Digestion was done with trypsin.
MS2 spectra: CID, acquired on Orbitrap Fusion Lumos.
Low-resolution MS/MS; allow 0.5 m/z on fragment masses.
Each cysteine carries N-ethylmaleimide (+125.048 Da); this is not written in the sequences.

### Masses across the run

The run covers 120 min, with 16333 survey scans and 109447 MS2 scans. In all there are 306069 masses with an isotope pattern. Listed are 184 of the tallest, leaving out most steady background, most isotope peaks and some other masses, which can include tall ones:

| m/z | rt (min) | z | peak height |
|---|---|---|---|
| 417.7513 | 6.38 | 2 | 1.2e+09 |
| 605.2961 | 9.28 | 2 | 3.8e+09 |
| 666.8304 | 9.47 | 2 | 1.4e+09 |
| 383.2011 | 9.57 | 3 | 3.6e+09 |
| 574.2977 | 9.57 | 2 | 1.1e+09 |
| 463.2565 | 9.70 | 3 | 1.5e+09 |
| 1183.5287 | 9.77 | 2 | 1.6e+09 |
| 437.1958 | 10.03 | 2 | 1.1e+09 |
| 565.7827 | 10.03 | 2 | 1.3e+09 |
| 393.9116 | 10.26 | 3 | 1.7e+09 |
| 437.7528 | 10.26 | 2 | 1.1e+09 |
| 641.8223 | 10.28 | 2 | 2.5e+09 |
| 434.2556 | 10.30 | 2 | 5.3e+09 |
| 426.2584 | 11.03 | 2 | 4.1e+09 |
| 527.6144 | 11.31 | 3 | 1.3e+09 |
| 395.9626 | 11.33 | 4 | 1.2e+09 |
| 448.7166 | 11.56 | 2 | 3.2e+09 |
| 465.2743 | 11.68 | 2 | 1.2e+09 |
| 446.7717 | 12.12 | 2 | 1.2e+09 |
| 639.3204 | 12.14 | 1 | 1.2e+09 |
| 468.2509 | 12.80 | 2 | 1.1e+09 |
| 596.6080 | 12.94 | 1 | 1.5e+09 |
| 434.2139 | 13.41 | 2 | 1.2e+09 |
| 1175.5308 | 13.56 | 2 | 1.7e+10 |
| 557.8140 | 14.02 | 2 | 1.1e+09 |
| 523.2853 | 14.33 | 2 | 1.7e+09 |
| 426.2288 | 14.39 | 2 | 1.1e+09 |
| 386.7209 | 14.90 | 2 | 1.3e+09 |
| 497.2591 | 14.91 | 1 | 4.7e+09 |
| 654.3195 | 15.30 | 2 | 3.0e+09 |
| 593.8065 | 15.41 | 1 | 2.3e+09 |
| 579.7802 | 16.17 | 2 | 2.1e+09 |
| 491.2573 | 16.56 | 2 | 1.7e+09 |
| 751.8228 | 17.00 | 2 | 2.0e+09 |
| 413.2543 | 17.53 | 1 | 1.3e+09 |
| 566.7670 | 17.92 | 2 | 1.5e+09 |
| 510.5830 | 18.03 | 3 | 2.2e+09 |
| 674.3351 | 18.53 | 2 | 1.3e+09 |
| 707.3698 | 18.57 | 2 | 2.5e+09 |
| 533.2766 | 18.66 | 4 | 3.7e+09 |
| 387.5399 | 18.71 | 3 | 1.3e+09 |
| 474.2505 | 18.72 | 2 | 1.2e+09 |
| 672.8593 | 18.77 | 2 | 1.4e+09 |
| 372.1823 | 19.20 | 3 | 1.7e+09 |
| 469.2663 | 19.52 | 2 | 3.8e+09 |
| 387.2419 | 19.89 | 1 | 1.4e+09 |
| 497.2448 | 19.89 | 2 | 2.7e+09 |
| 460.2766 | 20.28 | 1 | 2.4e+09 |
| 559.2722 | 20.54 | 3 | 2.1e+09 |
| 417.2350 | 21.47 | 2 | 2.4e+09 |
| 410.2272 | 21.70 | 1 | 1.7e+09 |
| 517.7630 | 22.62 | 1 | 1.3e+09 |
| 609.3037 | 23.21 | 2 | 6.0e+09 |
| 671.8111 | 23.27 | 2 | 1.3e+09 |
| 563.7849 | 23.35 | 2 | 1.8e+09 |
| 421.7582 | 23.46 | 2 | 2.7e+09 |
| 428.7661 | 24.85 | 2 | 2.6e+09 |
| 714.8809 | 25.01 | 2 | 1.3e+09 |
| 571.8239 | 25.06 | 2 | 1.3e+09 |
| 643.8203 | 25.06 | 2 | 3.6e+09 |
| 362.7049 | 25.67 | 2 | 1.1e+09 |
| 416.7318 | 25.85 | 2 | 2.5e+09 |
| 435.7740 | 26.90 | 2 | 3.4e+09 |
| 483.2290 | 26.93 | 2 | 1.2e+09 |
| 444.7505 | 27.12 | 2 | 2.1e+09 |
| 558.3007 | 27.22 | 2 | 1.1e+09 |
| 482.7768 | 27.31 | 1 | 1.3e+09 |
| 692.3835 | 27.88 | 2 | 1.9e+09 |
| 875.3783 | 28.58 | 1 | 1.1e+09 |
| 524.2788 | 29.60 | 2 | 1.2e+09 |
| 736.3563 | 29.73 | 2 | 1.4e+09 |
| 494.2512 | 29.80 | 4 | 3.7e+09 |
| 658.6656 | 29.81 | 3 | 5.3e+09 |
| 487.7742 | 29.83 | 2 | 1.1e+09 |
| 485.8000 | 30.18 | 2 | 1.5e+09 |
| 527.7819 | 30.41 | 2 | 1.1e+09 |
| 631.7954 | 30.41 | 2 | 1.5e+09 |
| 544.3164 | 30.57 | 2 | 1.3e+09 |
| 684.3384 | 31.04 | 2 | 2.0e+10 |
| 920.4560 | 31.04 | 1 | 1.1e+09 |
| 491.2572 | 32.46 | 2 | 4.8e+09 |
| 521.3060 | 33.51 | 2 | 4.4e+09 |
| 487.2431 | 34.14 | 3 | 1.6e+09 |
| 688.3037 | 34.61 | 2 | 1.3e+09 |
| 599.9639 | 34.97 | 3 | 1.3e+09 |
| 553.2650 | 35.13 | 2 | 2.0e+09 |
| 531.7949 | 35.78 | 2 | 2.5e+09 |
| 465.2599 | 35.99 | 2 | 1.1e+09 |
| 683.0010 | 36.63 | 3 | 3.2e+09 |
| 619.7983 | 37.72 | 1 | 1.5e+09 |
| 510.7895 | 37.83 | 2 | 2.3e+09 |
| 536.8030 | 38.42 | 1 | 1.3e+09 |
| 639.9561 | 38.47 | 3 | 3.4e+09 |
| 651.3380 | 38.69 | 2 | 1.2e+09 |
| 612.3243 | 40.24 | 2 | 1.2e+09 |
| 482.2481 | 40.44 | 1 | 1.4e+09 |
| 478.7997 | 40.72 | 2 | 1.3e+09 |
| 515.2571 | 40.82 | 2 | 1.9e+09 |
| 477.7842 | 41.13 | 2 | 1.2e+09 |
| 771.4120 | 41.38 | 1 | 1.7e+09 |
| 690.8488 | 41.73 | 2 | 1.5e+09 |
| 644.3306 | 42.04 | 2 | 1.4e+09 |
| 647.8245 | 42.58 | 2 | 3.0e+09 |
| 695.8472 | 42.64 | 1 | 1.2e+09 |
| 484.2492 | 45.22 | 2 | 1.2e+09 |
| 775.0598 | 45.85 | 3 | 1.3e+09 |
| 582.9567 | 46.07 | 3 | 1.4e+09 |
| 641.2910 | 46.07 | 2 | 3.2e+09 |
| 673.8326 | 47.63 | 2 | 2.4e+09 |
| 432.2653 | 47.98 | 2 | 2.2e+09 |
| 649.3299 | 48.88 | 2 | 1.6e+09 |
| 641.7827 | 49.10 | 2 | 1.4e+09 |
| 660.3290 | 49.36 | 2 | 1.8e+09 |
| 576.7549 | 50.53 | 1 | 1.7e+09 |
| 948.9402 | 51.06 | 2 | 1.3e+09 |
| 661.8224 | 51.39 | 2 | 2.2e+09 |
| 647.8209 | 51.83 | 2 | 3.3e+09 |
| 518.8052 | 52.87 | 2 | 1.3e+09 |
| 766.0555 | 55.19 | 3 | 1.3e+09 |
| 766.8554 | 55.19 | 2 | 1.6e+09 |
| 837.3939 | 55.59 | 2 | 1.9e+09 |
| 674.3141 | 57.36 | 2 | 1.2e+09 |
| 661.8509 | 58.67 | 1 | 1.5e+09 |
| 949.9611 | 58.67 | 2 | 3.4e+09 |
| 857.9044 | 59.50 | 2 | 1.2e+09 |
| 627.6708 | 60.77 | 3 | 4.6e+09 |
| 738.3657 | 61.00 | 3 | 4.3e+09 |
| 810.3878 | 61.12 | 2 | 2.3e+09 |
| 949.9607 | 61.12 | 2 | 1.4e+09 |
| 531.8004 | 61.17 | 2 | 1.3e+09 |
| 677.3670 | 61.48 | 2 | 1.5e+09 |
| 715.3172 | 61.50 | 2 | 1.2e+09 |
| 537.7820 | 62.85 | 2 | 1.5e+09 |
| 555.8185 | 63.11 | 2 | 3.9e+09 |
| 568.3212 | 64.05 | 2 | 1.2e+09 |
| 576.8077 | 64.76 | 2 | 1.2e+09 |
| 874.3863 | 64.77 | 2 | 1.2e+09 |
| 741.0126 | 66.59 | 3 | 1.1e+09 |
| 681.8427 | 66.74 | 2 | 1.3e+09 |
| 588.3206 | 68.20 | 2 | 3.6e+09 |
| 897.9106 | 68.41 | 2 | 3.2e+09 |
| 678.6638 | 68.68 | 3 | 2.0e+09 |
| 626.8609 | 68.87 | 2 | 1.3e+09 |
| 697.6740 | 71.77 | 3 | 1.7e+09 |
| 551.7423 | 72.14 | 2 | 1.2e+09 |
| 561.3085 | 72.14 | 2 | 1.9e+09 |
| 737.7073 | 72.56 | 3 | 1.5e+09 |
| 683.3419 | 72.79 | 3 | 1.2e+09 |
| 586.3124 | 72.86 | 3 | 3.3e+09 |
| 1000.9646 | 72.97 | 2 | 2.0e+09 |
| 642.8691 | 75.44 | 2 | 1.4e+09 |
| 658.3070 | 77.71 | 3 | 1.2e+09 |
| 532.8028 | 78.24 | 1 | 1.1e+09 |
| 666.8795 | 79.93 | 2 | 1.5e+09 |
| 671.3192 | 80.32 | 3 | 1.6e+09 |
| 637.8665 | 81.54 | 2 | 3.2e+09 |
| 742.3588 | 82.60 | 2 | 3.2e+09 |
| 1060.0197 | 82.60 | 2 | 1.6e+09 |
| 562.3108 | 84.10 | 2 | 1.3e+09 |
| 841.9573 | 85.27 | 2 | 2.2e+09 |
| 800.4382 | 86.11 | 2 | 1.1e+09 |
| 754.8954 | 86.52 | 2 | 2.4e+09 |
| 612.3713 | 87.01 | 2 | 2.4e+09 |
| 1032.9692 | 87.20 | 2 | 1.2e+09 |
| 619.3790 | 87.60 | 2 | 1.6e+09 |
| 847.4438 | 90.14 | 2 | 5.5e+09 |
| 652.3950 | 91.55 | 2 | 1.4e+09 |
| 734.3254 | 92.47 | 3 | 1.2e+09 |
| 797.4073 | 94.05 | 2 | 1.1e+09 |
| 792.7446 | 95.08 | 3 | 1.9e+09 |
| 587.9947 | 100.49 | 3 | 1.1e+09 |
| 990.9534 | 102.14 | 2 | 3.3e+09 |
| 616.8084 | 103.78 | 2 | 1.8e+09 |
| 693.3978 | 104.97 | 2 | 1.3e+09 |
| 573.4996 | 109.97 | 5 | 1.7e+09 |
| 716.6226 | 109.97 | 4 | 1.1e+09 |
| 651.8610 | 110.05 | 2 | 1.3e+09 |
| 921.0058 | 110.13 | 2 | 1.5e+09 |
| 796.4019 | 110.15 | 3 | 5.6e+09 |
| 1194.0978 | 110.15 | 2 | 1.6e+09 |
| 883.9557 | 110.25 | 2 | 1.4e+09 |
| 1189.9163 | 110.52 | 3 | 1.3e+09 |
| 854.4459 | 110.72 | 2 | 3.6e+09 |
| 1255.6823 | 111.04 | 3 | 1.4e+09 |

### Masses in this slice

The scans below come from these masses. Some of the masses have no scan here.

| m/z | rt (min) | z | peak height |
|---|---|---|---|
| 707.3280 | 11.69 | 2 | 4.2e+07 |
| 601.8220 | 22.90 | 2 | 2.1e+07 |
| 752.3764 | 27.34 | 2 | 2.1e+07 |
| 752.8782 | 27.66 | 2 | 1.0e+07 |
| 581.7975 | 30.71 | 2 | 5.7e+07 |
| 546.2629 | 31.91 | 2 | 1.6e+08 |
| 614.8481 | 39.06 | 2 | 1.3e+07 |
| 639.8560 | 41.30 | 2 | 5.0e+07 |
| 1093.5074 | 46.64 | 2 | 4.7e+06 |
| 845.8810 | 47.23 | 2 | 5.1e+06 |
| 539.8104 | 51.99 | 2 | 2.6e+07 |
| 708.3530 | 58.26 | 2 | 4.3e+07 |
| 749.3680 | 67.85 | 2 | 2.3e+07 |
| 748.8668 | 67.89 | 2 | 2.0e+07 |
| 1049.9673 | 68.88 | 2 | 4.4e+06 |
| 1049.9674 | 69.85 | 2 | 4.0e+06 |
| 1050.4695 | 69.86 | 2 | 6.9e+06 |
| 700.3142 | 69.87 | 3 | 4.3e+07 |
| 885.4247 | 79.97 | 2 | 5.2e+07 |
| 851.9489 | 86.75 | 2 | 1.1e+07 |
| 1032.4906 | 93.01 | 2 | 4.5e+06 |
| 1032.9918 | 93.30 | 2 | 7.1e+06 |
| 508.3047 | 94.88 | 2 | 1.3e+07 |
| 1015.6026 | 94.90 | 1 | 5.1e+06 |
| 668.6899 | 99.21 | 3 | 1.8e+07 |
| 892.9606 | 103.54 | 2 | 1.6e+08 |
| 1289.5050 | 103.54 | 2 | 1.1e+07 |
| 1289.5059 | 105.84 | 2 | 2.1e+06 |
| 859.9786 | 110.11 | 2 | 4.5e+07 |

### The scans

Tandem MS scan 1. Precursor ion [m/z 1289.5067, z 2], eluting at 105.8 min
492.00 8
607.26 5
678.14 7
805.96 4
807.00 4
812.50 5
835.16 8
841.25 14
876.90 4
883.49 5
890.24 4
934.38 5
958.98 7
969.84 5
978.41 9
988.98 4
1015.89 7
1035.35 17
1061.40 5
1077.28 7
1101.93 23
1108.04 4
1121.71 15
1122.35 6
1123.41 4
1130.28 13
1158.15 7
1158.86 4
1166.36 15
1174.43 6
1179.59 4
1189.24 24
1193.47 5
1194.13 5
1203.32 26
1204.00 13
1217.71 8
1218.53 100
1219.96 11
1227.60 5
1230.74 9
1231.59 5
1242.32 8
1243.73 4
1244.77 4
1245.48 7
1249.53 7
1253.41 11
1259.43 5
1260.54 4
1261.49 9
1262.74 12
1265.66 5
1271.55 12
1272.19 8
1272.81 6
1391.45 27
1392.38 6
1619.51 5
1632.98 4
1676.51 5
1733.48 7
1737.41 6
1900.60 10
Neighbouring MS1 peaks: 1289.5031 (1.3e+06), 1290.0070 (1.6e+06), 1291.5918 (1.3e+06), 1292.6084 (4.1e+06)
Best hit: CFPCGSGGCPQMGHYADRYPG (prob. 0.99)
Peak identities: 492.00 is y4, 607.26 is y5, 678.14 is y6, 841.25 is y7, 978.41 is y8, 1035.35 is y9, 1101.93 is y19++, 1166.36 is y10, 1203.32 is b19++, 1391.45 is y12, 1392.38 is y12 M+1, 1619.51 is y13, 1676.51 is y14, 1733.48 is y15, 1737.41 is b14, 1900.60 is b15

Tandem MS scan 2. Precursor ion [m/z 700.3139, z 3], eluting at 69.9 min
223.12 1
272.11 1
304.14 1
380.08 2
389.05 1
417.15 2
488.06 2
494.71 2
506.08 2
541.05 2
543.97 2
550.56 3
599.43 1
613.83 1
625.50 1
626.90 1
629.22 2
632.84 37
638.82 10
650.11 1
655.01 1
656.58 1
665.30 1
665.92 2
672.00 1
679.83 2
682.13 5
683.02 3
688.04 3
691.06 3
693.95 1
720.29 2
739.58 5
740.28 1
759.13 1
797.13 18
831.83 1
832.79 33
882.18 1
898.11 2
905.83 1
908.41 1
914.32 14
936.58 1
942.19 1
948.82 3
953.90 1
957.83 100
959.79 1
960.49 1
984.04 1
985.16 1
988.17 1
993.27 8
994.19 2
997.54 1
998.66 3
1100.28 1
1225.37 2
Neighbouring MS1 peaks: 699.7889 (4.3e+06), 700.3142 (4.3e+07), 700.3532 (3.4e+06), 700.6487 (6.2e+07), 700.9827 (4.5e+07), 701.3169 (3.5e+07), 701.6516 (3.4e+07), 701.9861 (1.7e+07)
Best hit: LASYADCYVNDAFGTAHR (prob. 0.99)
Peak identities: 417.15 is b4-H2O, 541.05 is y5, 638.82 is y16+++, 797.13 is y13++, 832.79 is y14++, 914.32 is y15++, 948.82 is y16-H2O++, 957.83 is y16++, 993.27 is y17++

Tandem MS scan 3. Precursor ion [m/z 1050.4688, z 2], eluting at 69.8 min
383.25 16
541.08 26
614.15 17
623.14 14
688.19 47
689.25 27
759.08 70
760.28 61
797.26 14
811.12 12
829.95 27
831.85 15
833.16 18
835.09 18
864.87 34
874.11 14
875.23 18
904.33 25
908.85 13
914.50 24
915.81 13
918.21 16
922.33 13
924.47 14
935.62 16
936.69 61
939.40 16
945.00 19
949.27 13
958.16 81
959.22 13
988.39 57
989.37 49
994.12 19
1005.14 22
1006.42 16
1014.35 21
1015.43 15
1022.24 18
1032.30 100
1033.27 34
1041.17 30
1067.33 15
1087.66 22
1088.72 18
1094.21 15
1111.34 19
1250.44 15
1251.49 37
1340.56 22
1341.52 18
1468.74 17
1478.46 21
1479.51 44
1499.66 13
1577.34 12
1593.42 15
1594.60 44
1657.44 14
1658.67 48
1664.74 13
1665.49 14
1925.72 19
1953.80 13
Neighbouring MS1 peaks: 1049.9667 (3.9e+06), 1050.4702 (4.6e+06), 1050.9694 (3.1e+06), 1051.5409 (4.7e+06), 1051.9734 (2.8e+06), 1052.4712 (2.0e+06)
Best hit: LASYADCYVNDAFGTAHR at M+1 (prob. 0.98)
Peak identities: 383.25 is y3, 541.08 is y5, 688.19 is y6, 689.25 is y6 M+1, 759.08 is y7, 797.26 is y13++, 874.11 is y8, 914.50 is y15++, 958.16 is y16++, 988.39 is y9, 994.12 is b8-H2O, 1041.17 is parent-H2O++, 1111.34 is b9, 1250.44 is y11, 1340.56 is b11, 1341.52 is b11 M+1, 1478.46 is y12, 1593.42 is y13, 1664.74 is y14

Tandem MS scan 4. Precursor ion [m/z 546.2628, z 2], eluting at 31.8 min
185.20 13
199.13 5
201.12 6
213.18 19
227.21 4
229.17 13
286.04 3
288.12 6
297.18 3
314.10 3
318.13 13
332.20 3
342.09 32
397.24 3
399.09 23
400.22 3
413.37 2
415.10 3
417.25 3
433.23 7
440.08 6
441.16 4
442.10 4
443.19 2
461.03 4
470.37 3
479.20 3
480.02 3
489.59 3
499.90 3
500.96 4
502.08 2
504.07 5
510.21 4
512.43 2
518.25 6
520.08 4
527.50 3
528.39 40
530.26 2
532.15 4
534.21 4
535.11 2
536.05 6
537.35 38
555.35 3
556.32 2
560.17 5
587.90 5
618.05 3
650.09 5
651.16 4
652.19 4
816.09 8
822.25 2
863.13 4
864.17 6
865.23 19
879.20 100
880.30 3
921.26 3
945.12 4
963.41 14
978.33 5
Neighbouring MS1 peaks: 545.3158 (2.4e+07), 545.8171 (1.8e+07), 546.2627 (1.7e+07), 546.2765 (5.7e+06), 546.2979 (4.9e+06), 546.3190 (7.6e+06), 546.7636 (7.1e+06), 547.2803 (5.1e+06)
Best hit: IVGGFNCEK (prob. 0.98)
Peak identities: 185.20 is a2, 213.18 is b2, 504.07 is y3, 537.35 is parent-H2O++, 618.05 is y4, 816.09 is b7, 822.25 is y6, 879.20 is y7, 880.30 is y7 M+1, 978.33 is y8

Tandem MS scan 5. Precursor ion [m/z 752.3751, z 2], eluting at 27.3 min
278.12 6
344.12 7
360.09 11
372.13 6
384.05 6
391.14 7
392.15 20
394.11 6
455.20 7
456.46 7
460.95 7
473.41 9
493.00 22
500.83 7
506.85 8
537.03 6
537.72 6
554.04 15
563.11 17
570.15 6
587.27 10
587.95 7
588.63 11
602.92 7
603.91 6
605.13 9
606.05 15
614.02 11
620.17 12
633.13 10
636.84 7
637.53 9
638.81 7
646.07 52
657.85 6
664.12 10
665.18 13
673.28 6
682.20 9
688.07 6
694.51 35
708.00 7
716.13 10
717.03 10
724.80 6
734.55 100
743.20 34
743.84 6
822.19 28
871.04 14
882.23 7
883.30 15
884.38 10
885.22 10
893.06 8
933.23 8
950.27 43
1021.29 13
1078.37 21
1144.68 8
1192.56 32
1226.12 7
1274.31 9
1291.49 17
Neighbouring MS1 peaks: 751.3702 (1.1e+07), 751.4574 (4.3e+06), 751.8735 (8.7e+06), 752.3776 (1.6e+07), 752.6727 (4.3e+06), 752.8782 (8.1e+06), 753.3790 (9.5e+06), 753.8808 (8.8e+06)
Best hit: IVVNGAGASATSCTK (prob. 0.99)
Peak identities: 455.20 is a5, 537.03 is b6-NH3, 563.11 is y4, 646.07 is y13++, 664.12 is y5, 665.18 is b8-NH3, 682.20 is b8, 743.20 is parent-H2O++, 822.19 is y7, 933.23 is y9-NH3, 950.27 is y9, 1021.29 is y10, 1078.37 is y11, 1192.56 is y12, 1291.49 is y13

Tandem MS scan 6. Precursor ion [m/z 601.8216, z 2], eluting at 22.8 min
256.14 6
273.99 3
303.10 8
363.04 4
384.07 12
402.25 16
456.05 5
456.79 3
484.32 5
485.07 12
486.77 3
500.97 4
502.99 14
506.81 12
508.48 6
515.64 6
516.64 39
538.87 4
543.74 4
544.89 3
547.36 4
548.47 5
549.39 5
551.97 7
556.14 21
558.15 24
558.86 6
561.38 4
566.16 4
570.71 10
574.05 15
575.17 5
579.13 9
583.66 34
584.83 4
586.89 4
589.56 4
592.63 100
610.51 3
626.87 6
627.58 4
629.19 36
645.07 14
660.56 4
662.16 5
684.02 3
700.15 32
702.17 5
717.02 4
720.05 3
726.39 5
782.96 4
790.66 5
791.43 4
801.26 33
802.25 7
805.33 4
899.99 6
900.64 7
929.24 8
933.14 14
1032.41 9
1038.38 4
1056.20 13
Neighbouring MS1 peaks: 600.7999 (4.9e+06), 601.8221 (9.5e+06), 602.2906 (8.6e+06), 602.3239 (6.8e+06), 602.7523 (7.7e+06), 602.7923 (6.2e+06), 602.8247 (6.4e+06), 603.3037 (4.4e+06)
Best hit: no confident match

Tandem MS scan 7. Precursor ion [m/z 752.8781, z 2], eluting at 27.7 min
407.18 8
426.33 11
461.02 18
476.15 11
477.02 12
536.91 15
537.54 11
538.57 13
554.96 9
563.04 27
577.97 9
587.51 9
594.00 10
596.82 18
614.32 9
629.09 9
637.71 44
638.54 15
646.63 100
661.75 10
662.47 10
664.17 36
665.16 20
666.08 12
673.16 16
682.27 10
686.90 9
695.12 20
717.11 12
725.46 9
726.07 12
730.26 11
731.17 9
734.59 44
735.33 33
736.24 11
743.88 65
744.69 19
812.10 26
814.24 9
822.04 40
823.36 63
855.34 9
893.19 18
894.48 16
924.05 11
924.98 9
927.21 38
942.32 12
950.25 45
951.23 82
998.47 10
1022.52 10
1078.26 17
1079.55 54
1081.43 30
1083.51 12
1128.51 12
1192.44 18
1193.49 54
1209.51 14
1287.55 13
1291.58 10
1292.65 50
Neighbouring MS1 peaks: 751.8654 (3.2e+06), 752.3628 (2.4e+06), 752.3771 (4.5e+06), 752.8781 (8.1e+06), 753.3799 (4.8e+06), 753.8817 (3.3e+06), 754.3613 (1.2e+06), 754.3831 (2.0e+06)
Best hit: IVVNGAGASATSCTK at M+1 (prob. 0.98)
Peak identities: 563.04 is y4, 596.82 is y12++, 646.63 is y13++, 664.17 is y5, 682.27 is b8, 717.11 is y6-H2O, 735.33 is y6, 736.24 is y6 M+1, 822.04 is y7, 893.19 is y8, 950.25 is y9, 1078.26 is y11, 1192.44 is y12

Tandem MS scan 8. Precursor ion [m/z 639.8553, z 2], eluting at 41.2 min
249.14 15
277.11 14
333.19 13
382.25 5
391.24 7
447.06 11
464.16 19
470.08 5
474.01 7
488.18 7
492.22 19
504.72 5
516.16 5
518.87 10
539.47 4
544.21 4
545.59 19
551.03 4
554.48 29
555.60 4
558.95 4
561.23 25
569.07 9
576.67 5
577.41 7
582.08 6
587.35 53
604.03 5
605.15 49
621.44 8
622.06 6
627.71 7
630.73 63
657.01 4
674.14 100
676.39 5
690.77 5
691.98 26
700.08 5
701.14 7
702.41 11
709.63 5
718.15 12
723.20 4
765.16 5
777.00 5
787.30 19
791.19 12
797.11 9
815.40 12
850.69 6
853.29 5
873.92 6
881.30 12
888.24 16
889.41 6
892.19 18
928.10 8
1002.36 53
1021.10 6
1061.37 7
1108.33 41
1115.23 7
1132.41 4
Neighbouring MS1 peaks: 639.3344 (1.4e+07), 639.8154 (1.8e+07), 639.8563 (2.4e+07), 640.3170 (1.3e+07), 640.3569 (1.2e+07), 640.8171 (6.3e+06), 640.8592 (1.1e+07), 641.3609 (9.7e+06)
Best hit: YINTLINSNVK (prob. 0.99)
Peak identities: 249.14 is a2, 277.11 is b2, 447.06 is y4, 464.16 is a4, 474.01 is b4-H2O, 492.22 is b4, 544.21 is y5-NH3, 561.23 is y5, 605.15 is b5, 630.73 is parent-H2O++, 674.14 is y6, 700.08 is b6-H2O, 701.14 is b6-NH3, 718.15 is b6, 787.30 is y7, 815.40 is b7-NH3, 888.24 is y8, 889.41 is y8 M+1, 1002.36 is y9, 1132.41 is b10

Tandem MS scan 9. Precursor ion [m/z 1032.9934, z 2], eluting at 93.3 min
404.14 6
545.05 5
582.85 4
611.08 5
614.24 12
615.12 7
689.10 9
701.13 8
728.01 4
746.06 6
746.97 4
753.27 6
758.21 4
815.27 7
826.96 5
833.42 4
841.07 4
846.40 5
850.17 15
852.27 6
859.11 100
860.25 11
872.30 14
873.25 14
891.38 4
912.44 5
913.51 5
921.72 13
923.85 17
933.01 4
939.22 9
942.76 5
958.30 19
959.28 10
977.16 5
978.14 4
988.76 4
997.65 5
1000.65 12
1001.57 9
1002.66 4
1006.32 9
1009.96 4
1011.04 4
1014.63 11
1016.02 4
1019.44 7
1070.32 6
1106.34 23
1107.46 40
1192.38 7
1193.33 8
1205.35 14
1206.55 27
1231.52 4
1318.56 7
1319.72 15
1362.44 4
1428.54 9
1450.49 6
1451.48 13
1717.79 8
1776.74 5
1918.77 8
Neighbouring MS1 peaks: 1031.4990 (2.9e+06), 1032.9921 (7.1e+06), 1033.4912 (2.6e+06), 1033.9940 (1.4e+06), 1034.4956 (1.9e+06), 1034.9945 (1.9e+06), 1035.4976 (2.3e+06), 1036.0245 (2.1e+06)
Best hit: AFEPDWIVSM[Oxidation]GGGSPIDAAK at M+1 (prob. 0.99)
Peak identities: 404.14 is y4, 614.24 is y6, 701.13 is y7, 728.01 is b6-H2O, 746.06 is b6, 758.21 is y8, 815.27 is y9, 859.11 is b7 or y17++, 872.30 is y10, 958.30 is b8, 959.28 is b8 M+1, 1019.44 is y11, 1106.34 is y12, 1192.38 is b10, 1205.35 is y13, 1231.52 is b11-H2O, 1318.56 is y14, 1450.49 is b14

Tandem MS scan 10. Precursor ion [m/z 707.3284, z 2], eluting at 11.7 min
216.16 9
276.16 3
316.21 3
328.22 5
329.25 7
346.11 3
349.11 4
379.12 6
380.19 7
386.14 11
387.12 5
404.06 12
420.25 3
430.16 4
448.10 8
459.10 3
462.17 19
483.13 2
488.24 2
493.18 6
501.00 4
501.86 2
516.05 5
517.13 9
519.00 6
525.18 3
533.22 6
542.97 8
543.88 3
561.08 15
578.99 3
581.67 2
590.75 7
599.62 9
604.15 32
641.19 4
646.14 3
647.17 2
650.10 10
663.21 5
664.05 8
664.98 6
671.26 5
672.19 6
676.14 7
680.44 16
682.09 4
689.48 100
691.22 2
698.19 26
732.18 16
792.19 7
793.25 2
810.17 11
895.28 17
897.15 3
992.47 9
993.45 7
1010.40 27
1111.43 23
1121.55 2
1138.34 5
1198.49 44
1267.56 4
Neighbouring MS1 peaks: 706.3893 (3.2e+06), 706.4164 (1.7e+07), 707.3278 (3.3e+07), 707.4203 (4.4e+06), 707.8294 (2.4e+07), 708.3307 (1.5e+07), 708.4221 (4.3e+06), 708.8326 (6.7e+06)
Best hit: NTSTDYQSLQEK (prob. 0.99)
Peak identities: 216.16 is b2, 276.16 is y2, 386.14 is b4-H2O or y3-H2O, 404.06 is b4 or y3, 448.10 is y7++, 501.00 is b5-H2O, 517.13 is y4, 519.00 is b5, 599.62 is y10++, 604.15 is y5, 650.10 is y11++, 664.05 is b6-H2O, 682.09 is b6, 698.19 is parent-H2O++, 732.18 is y6, 792.19 is b7-H2O, 810.17 is b7, 895.28 is y7, 897.15 is b8, 1010.40 is y8, 1111.43 is y9, 1138.34 is b10, 1198.49 is y10, 1267.56 is b11

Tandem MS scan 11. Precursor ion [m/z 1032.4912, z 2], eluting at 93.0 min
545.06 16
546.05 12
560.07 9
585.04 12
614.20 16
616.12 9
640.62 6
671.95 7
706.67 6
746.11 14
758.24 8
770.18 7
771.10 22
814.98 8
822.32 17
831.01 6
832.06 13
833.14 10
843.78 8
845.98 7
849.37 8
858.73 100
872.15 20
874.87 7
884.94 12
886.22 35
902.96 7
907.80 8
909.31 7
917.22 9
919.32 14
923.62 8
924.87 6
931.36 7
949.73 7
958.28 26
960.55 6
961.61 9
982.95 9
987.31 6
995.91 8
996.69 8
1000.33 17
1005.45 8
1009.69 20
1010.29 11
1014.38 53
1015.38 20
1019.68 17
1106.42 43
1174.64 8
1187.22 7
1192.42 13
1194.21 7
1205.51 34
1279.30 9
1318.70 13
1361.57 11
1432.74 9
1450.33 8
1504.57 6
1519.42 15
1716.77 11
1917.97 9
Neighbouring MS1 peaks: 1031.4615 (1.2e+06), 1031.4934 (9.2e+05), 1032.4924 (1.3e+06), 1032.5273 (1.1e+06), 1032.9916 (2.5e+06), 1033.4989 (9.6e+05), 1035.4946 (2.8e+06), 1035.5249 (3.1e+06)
Best hit: AFEPDWIVSM[Oxidation]GGGSPIDAAK (prob. 0.99)
Peak identities: 560.07 is b5, 614.20 is y6, 746.11 is b6, 758.24 is y8, 858.73 is y17++, 872.15 is y10, 923.62 is y18++, 958.28 is b8, 1106.42 is y12, 1192.42 is b10, 1205.51 is y13, 1318.70 is y14, 1450.33 is b14, 1504.57 is y15, 1716.77 is y17, 1917.97 is b19

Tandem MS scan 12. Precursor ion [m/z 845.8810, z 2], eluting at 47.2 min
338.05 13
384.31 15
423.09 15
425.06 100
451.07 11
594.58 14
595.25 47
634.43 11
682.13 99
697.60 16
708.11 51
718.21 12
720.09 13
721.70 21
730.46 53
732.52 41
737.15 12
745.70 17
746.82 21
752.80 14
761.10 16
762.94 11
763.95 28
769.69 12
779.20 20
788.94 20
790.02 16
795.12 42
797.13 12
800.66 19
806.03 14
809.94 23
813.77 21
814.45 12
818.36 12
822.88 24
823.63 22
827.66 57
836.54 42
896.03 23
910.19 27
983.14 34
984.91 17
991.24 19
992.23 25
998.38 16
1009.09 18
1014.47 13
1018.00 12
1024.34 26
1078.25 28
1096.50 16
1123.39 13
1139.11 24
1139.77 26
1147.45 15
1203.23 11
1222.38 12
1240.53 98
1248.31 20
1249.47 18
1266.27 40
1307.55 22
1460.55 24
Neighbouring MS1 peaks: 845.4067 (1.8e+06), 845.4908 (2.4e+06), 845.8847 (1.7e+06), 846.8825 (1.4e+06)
Best hit: TEGYTDNDLSGLSYR (prob. 0.99)
Peak identities: 338.05 is y2, 423.09 is a4, 425.06 is y3, 451.07 is b4, 595.25 is y5, 682.13 is y6, 730.46 is y13++, 795.12 is y7, 836.54 is parent-H2O++, 896.03 is b8, 910.19 is y8, 991.24 is b9-H2O, 992.23 is b9-NH3, 1009.09 is b9, 1024.34 is y9, 1078.25 is b10-H2O, 1139.11 is y10, 1222.38 is y11-H2O, 1240.53 is y11, 1248.31 is b12-H2O, 1249.47 is b12-H2O M+1, 1266.27 is b12, 1460.55 is y13

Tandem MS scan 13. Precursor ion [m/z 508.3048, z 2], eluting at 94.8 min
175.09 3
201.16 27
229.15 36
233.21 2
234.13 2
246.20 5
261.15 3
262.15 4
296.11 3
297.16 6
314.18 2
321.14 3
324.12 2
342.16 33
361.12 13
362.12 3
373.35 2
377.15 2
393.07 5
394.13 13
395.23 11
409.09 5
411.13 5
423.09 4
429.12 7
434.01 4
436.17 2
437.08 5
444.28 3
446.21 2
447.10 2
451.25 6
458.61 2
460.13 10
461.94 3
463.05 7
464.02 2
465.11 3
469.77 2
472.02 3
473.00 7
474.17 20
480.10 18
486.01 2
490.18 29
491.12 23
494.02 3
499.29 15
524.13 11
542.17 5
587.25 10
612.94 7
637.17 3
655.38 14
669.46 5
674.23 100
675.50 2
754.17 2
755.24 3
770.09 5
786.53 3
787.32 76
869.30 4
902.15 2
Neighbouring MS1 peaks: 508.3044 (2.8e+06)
Best hit: DLISIIDVK (prob. 0.99)
Peak identities: 201.16 is a2, 229.15 is b2, 246.20 is y2, 314.18 is a3, 324.12 is b3-H2O, 342.16 is b3, 361.12 is y3, 362.12 is y3 M+1, 394.13 is y7++, 411.13 is b4-H2O, 429.12 is b4, 474.17 is y4, 499.29 is parent-H2O++, 524.13 is b5-H2O, 542.17 is b5, 587.25 is y5, 655.38 is b6, 674.23 is y6, 787.32 is y7, 869.30 is b8

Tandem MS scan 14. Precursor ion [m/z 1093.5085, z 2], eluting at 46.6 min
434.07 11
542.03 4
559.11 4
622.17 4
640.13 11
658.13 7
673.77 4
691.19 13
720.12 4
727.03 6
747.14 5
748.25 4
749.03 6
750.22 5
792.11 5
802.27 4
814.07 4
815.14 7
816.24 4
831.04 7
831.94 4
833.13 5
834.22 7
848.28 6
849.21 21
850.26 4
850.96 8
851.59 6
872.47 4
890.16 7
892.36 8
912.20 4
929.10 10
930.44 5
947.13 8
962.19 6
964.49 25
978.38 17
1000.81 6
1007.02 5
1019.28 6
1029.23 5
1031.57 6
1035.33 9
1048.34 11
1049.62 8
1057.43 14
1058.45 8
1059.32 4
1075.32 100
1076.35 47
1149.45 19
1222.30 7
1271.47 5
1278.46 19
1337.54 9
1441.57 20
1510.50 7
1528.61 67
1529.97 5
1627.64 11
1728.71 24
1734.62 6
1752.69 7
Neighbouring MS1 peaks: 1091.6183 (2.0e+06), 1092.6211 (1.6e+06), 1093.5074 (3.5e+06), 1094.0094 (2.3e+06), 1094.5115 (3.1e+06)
Best hit: GETGITVSYENADGTGTVTADK (prob. 0.99)
Peak identities: 434.07 is y4, 559.11 is b6, 640.13 is b7-H2O or y13++, 658.13 is b7, 691.19 is y7, 849.21 is y9, 850.26 is y9 M+1, 964.49 is y10, 1019.28 is b10-H2O, 1035.33 is y11, 1149.45 is y12, 1278.46 is y13, 1337.54 is b13, 1441.57 is y14, 1510.50 is y15-H2O, 1528.61 is y15, 1627.64 is y16, 1728.71 is y17, 1734.62 is b18-H2O, 1752.69 is b18

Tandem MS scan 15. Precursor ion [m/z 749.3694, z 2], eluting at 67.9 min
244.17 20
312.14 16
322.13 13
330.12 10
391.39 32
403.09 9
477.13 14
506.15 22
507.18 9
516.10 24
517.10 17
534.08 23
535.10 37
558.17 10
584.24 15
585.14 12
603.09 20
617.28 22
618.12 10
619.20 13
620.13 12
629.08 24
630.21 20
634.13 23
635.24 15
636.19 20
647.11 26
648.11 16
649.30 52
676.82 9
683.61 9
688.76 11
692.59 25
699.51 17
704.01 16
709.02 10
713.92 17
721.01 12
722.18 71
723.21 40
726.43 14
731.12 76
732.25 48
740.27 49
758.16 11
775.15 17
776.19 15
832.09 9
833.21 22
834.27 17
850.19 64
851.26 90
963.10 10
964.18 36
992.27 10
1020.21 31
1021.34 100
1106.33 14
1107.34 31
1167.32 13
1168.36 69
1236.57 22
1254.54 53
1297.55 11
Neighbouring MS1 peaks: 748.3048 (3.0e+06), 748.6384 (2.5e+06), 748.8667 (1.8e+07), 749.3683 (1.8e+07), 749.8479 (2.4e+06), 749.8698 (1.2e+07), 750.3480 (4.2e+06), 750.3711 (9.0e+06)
Best hit: LSEFGIQ[Deamidated]SEDFPK (prob. 0.50); or LSEFGIQSEDFPK at M+1 (prob. 0.40)
The 1 Da shift has two readings: isotope or deamidation.
Peak identities (best match): 244.17 is y2, 330.12 is b3, 477.13 is b4, 506.15 is y4, 507.18 is y4 M+1, 516.10 is b5-H2O, 534.08 is b5, 619.20 is a6, 647.11 is b6, 649.30 is y11++, 722.18 is y6, 723.21 is y6 M+1, 740.27 is parent-H2O++, 758.16 is b7-H2O, 833.21 is y7-H2O, 851.26 is y7, 964.18 is y8, 992.27 is b9, 1021.34 is y9, 1107.34 is b10, 1168.36 is y10, 1254.54 is b11, 1297.55 is y11

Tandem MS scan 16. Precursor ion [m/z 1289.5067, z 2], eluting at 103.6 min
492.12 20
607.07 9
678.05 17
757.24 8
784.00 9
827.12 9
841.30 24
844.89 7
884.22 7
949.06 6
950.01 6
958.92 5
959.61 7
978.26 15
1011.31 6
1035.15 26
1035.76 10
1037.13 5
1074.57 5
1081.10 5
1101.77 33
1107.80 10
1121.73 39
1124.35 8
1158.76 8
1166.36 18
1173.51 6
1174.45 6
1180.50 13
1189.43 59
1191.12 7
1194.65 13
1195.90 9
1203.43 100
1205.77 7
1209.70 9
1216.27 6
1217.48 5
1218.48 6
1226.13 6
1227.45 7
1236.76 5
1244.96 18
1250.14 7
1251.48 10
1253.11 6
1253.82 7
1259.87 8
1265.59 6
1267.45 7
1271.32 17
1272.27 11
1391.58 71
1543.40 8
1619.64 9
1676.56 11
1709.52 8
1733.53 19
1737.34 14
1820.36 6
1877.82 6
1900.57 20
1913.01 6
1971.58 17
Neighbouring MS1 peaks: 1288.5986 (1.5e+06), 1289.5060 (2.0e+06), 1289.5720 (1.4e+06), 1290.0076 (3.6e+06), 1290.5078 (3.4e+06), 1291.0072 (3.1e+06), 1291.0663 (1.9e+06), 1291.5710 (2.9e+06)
The same precursor as scan 1, but 2 min earlier. The peaks in common include that scan's y7, y8, y10, y12, y13, y14, y15 and y19++.
Best hit: CFPCGSGGCPQMGHYADRYPG (prob. 0.99)
Peak identities: 492.12 is y4, 607.07 is y5, 678.05 is y6, 827.12 is b6-H2O, 841.30 is y7, 884.22 is b7-H2O, 978.26 is y8, 1101.77 is y19++, 1121.73 is b18++, 1166.36 is y10, 1203.43 is b19++, 1391.58 is y12, 1543.40 is b12, 1619.64 is y13, 1676.56 is y14, 1709.52 is a14, 1733.53 is y15, 1737.34 is b14, 1900.57 is b15, 1971.58 is b16

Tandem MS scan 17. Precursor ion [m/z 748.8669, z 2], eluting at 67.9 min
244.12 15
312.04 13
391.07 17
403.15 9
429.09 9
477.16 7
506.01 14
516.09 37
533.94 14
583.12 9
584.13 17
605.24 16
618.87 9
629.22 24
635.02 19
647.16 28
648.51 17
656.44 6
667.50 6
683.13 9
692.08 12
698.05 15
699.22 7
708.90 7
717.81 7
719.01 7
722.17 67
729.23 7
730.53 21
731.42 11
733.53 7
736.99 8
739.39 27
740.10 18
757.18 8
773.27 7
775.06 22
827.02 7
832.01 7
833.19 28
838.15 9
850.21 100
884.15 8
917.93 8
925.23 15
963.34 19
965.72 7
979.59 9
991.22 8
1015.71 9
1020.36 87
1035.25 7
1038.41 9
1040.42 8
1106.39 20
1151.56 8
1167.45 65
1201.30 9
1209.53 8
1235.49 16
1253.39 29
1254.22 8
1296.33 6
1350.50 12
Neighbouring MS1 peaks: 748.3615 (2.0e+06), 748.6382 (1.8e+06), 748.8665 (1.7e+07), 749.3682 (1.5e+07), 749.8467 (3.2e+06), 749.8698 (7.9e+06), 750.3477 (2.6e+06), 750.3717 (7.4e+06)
Best hit: LSEFGIQSEDFPK (prob. 0.99)
Peak identities: 244.12 is y2, 312.04 is b3-H2O, 391.07 is y3, 477.16 is b4, 506.01 is y4, 516.09 is b5-H2O, 584.13 is y10++, 629.22 is b6-H2O, 635.02 is y5, 647.16 is b6, 692.08 is y12++, 722.17 is y6, 757.18 is b7-H2O, 833.19 is y7-NH3, 850.21 is y7, 963.34 is y8, 991.22 is b9, 1020.36 is y9, 1106.39 is b10, 1167.45 is y10, 1235.49 is b11-H2O, 1253.39 is b11, 1254.22 is b11 M+1, 1296.33 is y11, 1350.50 is b12

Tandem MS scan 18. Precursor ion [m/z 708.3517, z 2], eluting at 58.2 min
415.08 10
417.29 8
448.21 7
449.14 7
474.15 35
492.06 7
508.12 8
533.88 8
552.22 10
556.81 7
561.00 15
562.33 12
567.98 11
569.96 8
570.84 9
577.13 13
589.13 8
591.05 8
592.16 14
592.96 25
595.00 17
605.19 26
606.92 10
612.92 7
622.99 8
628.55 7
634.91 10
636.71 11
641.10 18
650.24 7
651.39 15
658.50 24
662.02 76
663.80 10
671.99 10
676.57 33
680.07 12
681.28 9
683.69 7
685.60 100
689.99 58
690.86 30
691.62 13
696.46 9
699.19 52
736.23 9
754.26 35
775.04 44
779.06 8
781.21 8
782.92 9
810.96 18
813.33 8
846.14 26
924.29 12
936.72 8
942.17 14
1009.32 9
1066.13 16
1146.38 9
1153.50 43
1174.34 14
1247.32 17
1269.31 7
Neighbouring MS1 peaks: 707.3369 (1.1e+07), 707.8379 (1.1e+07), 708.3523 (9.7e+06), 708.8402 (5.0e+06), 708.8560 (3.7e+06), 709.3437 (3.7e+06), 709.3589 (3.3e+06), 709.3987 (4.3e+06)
Best hit: VYSGYALGMGIER (prob. 0.99)
Peak identities: 474.15 is y4, 569.96 is b5, 577.13 is y11++, 605.19 is y5, 612.92 is a6, 622.99 is b6-H2O, 641.10 is b6, 658.50 is y12++, 662.02 is y6, 699.19 is parent-H2O++, 736.23 is b7-H2O, 754.26 is b7, 775.04 is y7, 810.96 is b8, 846.14 is y8, 924.29 is b9-H2O, 942.17 is b9, 1009.32 is y9, 1066.13 is y10, 1153.50 is y11

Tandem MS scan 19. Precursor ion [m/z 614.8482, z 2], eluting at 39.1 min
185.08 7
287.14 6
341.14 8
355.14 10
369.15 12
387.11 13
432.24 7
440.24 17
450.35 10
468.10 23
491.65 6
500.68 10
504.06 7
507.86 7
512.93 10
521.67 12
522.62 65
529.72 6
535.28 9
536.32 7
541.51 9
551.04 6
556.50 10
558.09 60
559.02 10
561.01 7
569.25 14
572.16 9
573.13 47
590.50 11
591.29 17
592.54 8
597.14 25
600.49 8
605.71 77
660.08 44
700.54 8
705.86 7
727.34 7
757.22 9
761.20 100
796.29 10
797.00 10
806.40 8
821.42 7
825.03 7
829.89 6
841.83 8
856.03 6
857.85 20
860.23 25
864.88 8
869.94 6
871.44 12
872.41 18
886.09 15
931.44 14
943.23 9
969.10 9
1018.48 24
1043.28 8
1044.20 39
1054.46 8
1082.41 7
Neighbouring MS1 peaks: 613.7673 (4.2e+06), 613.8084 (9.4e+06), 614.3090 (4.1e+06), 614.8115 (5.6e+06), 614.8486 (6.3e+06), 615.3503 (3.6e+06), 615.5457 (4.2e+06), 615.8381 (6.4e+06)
Best hit: LPSAVTSPSLTR (prob. 0.99)
Peak identities: 341.14 is a4, 369.15 is b4, 440.24 is a5, 468.10 is b5, 551.04 is b6-H2O, 558.09 is y11++, 569.25 is b6, 573.13 is y5, 605.71 is parent-H2O++, 660.08 is y6, 761.20 is y7, 860.23 is y8, 931.44 is y9, 1018.48 is y10, 1054.46 is b11

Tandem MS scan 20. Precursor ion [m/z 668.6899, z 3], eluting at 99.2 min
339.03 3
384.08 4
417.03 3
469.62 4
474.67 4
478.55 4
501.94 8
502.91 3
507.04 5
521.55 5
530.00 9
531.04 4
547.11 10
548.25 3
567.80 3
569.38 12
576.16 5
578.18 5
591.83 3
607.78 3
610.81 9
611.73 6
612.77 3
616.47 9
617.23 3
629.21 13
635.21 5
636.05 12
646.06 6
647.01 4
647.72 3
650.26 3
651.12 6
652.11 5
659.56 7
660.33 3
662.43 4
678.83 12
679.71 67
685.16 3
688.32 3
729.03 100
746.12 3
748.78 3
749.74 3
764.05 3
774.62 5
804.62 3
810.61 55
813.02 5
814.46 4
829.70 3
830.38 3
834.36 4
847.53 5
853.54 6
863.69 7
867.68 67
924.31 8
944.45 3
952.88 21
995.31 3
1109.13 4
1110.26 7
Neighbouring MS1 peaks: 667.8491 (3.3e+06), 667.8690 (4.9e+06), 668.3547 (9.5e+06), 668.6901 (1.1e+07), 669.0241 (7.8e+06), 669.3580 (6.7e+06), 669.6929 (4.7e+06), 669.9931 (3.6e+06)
Best hit: VGLNYVSCSPFRVPIAR at M+1 (prob. 0.99)
Peak identities: 384.08 is b4, 547.11 is b5, 548.25 is b5 M+1, 616.47 is y15+++, 629.21 is b6-NH3, 636.05 is y10++, 679.71 is y11++, 729.03 is y12++, 810.61 is y13++, 867.68 is y14++, 924.31 is y15++, 952.88 is y16++

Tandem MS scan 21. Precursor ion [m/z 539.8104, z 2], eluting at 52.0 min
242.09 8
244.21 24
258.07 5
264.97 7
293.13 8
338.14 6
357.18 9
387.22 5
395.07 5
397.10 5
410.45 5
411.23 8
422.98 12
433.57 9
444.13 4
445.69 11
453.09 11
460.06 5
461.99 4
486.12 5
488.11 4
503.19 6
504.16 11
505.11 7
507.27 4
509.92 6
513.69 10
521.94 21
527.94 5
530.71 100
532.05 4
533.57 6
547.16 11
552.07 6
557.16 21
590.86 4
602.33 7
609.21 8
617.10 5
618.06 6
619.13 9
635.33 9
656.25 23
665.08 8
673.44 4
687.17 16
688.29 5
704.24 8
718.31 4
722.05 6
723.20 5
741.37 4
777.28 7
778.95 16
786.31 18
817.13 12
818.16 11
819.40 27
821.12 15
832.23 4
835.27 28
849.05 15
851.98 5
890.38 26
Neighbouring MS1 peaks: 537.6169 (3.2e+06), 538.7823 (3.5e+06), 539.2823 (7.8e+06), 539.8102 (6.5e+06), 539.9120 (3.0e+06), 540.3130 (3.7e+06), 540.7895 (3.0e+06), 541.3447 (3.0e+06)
Best hit: STAYVSLIPK (prob. 0.99)
Peak identities: 357.18 is y3, 395.07 is a4, 422.98 is b4, 445.69 is y8++, 453.09 is y4-NH3, 504.16 is b5-H2O, 530.71 is parent-H2O++, 557.16 is y5, 609.21 is b6, 656.25 is y6, 704.24 is b7-H2O, 819.40 is y7, 835.27 is b8, 890.38 is y8

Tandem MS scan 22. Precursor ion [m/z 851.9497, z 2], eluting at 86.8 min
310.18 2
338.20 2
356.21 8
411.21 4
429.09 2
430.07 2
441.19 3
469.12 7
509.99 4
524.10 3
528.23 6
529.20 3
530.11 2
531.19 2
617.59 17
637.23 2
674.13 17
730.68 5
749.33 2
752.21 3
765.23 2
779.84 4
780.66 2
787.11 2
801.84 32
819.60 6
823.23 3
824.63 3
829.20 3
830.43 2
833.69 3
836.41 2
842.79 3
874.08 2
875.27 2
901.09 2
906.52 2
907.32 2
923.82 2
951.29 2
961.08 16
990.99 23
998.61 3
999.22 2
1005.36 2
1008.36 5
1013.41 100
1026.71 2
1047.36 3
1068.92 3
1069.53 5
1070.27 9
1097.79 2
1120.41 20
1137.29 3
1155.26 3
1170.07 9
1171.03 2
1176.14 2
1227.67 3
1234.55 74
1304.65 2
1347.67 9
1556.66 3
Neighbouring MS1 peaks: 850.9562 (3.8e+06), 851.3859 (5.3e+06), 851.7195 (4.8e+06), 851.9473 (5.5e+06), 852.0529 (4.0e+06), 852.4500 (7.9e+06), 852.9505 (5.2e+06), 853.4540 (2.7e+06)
Best hit: ELILPEGQADLDVYK (prob. 0.99)
Peak identities: 310.18 is y2, 356.21 is b3, 441.19 is a4, 469.12 is b4, 524.10 is y4, 617.59 is y11++, 637.23 is y5, 674.13 is y12++, 823.23 is y7, 842.79 is parent-H2O++, 1008.36 is y9, 1120.41 is y10-NH3, 1137.29 is y10, 1234.55 is y11, 1347.67 is y12

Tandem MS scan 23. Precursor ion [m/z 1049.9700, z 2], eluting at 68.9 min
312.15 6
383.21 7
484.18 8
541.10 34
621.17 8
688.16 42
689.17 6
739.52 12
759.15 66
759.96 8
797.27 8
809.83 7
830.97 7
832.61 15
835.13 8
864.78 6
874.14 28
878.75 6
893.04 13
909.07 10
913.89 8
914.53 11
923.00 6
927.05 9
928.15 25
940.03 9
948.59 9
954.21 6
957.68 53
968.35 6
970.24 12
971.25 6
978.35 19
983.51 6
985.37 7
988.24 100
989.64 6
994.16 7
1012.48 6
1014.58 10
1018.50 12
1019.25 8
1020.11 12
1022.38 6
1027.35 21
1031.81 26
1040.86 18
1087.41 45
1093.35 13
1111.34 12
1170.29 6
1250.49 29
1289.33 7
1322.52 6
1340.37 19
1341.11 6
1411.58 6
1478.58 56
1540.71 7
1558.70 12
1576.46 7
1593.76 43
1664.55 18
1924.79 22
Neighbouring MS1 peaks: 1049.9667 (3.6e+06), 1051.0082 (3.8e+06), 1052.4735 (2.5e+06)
Same neutral mass as scan 2, in a different charge state. The peaks in common include scan 2's y5, y13++, y14++, y15++ and y16++.
Best hit: LASYADCYVNDAFGTAHR (prob. 0.99)
Peak identities: 312.15 is y2, 383.21 is y3, 484.18 is y4, 541.10 is y5, 621.17 is b6, 688.16 is y6, 689.17 is y6 M+1, 739.52 is y12++, 759.15 is y7, 759.96 is y7 M+1, 797.27 is y13++, 832.61 is y14++, 874.14 is y8, 914.53 is y15++, 957.68 is y16++, 970.24 is y9-H2O, 988.24 is y9, 994.16 is b8-H2O, 1012.48 is b8, 1040.86 is parent-H2O++, 1087.41 is y10, 1093.35 is b9-H2O, 1111.34 is b9, 1250.49 is y11, 1322.52 is b11-H2O, 1340.37 is b11, 1411.58 is b12, 1478.58 is y12, 1558.70 is b13, 1576.46 is y13-NH3, 1593.76 is y13, 1664.55 is y14, 1924.79 is b17

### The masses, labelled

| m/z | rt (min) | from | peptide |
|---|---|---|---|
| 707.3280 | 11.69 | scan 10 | NTSTDYQSLQEK |
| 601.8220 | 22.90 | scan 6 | unknown |
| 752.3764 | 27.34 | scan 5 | IVVNGAGASATSCTK |
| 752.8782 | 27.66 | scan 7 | IVVNGAGASATSCTK at M+1 |
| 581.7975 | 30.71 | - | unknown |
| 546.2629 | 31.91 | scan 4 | IVGGFNCEK |
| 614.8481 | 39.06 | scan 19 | LPSAVTSPSLTR |
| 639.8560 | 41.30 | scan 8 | YINTLINSNVK |
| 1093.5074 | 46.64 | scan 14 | GETGITVSYENADGTGTVTADK |
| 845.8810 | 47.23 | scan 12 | TEGYTDNDLSGLSYR |
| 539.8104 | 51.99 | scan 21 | STAYVSLIPK |
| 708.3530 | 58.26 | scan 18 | VYSGYALGMGIER |
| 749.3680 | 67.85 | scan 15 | LSEFGIQ[Deamidated]SEDFPK (uncertain) |
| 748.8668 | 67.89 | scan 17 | LSEFGIQSEDFPK |
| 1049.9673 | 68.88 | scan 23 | LASYADCYVNDAFGTAHR |
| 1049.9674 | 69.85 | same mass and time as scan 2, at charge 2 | LASYADCYVNDAFGTAHR |
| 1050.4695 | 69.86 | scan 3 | LASYADCYVNDAFGTAHR at M+1 |
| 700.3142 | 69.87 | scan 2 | LASYADCYVNDAFGTAHR |
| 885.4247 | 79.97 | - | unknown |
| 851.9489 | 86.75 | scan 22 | ELILPEGQADLDVYK |
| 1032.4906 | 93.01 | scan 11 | AFEPDWIVSM[Oxidation]GGGSPIDAAK |
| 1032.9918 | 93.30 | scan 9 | AFEPDWIVSM[Oxidation]GGGSPIDAAK at M+1 |
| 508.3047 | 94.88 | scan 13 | DLISIIDVK |
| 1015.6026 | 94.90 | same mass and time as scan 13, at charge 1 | DLISIIDVK |
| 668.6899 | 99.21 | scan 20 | VGLNYVSCSPFRVPIAR at M+1 |
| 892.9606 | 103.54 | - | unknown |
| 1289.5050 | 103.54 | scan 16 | CFPCGSGGCPQMGHYADRYPG |
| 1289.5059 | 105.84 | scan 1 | CFPCGSGGCPQMGHYADRYPG |
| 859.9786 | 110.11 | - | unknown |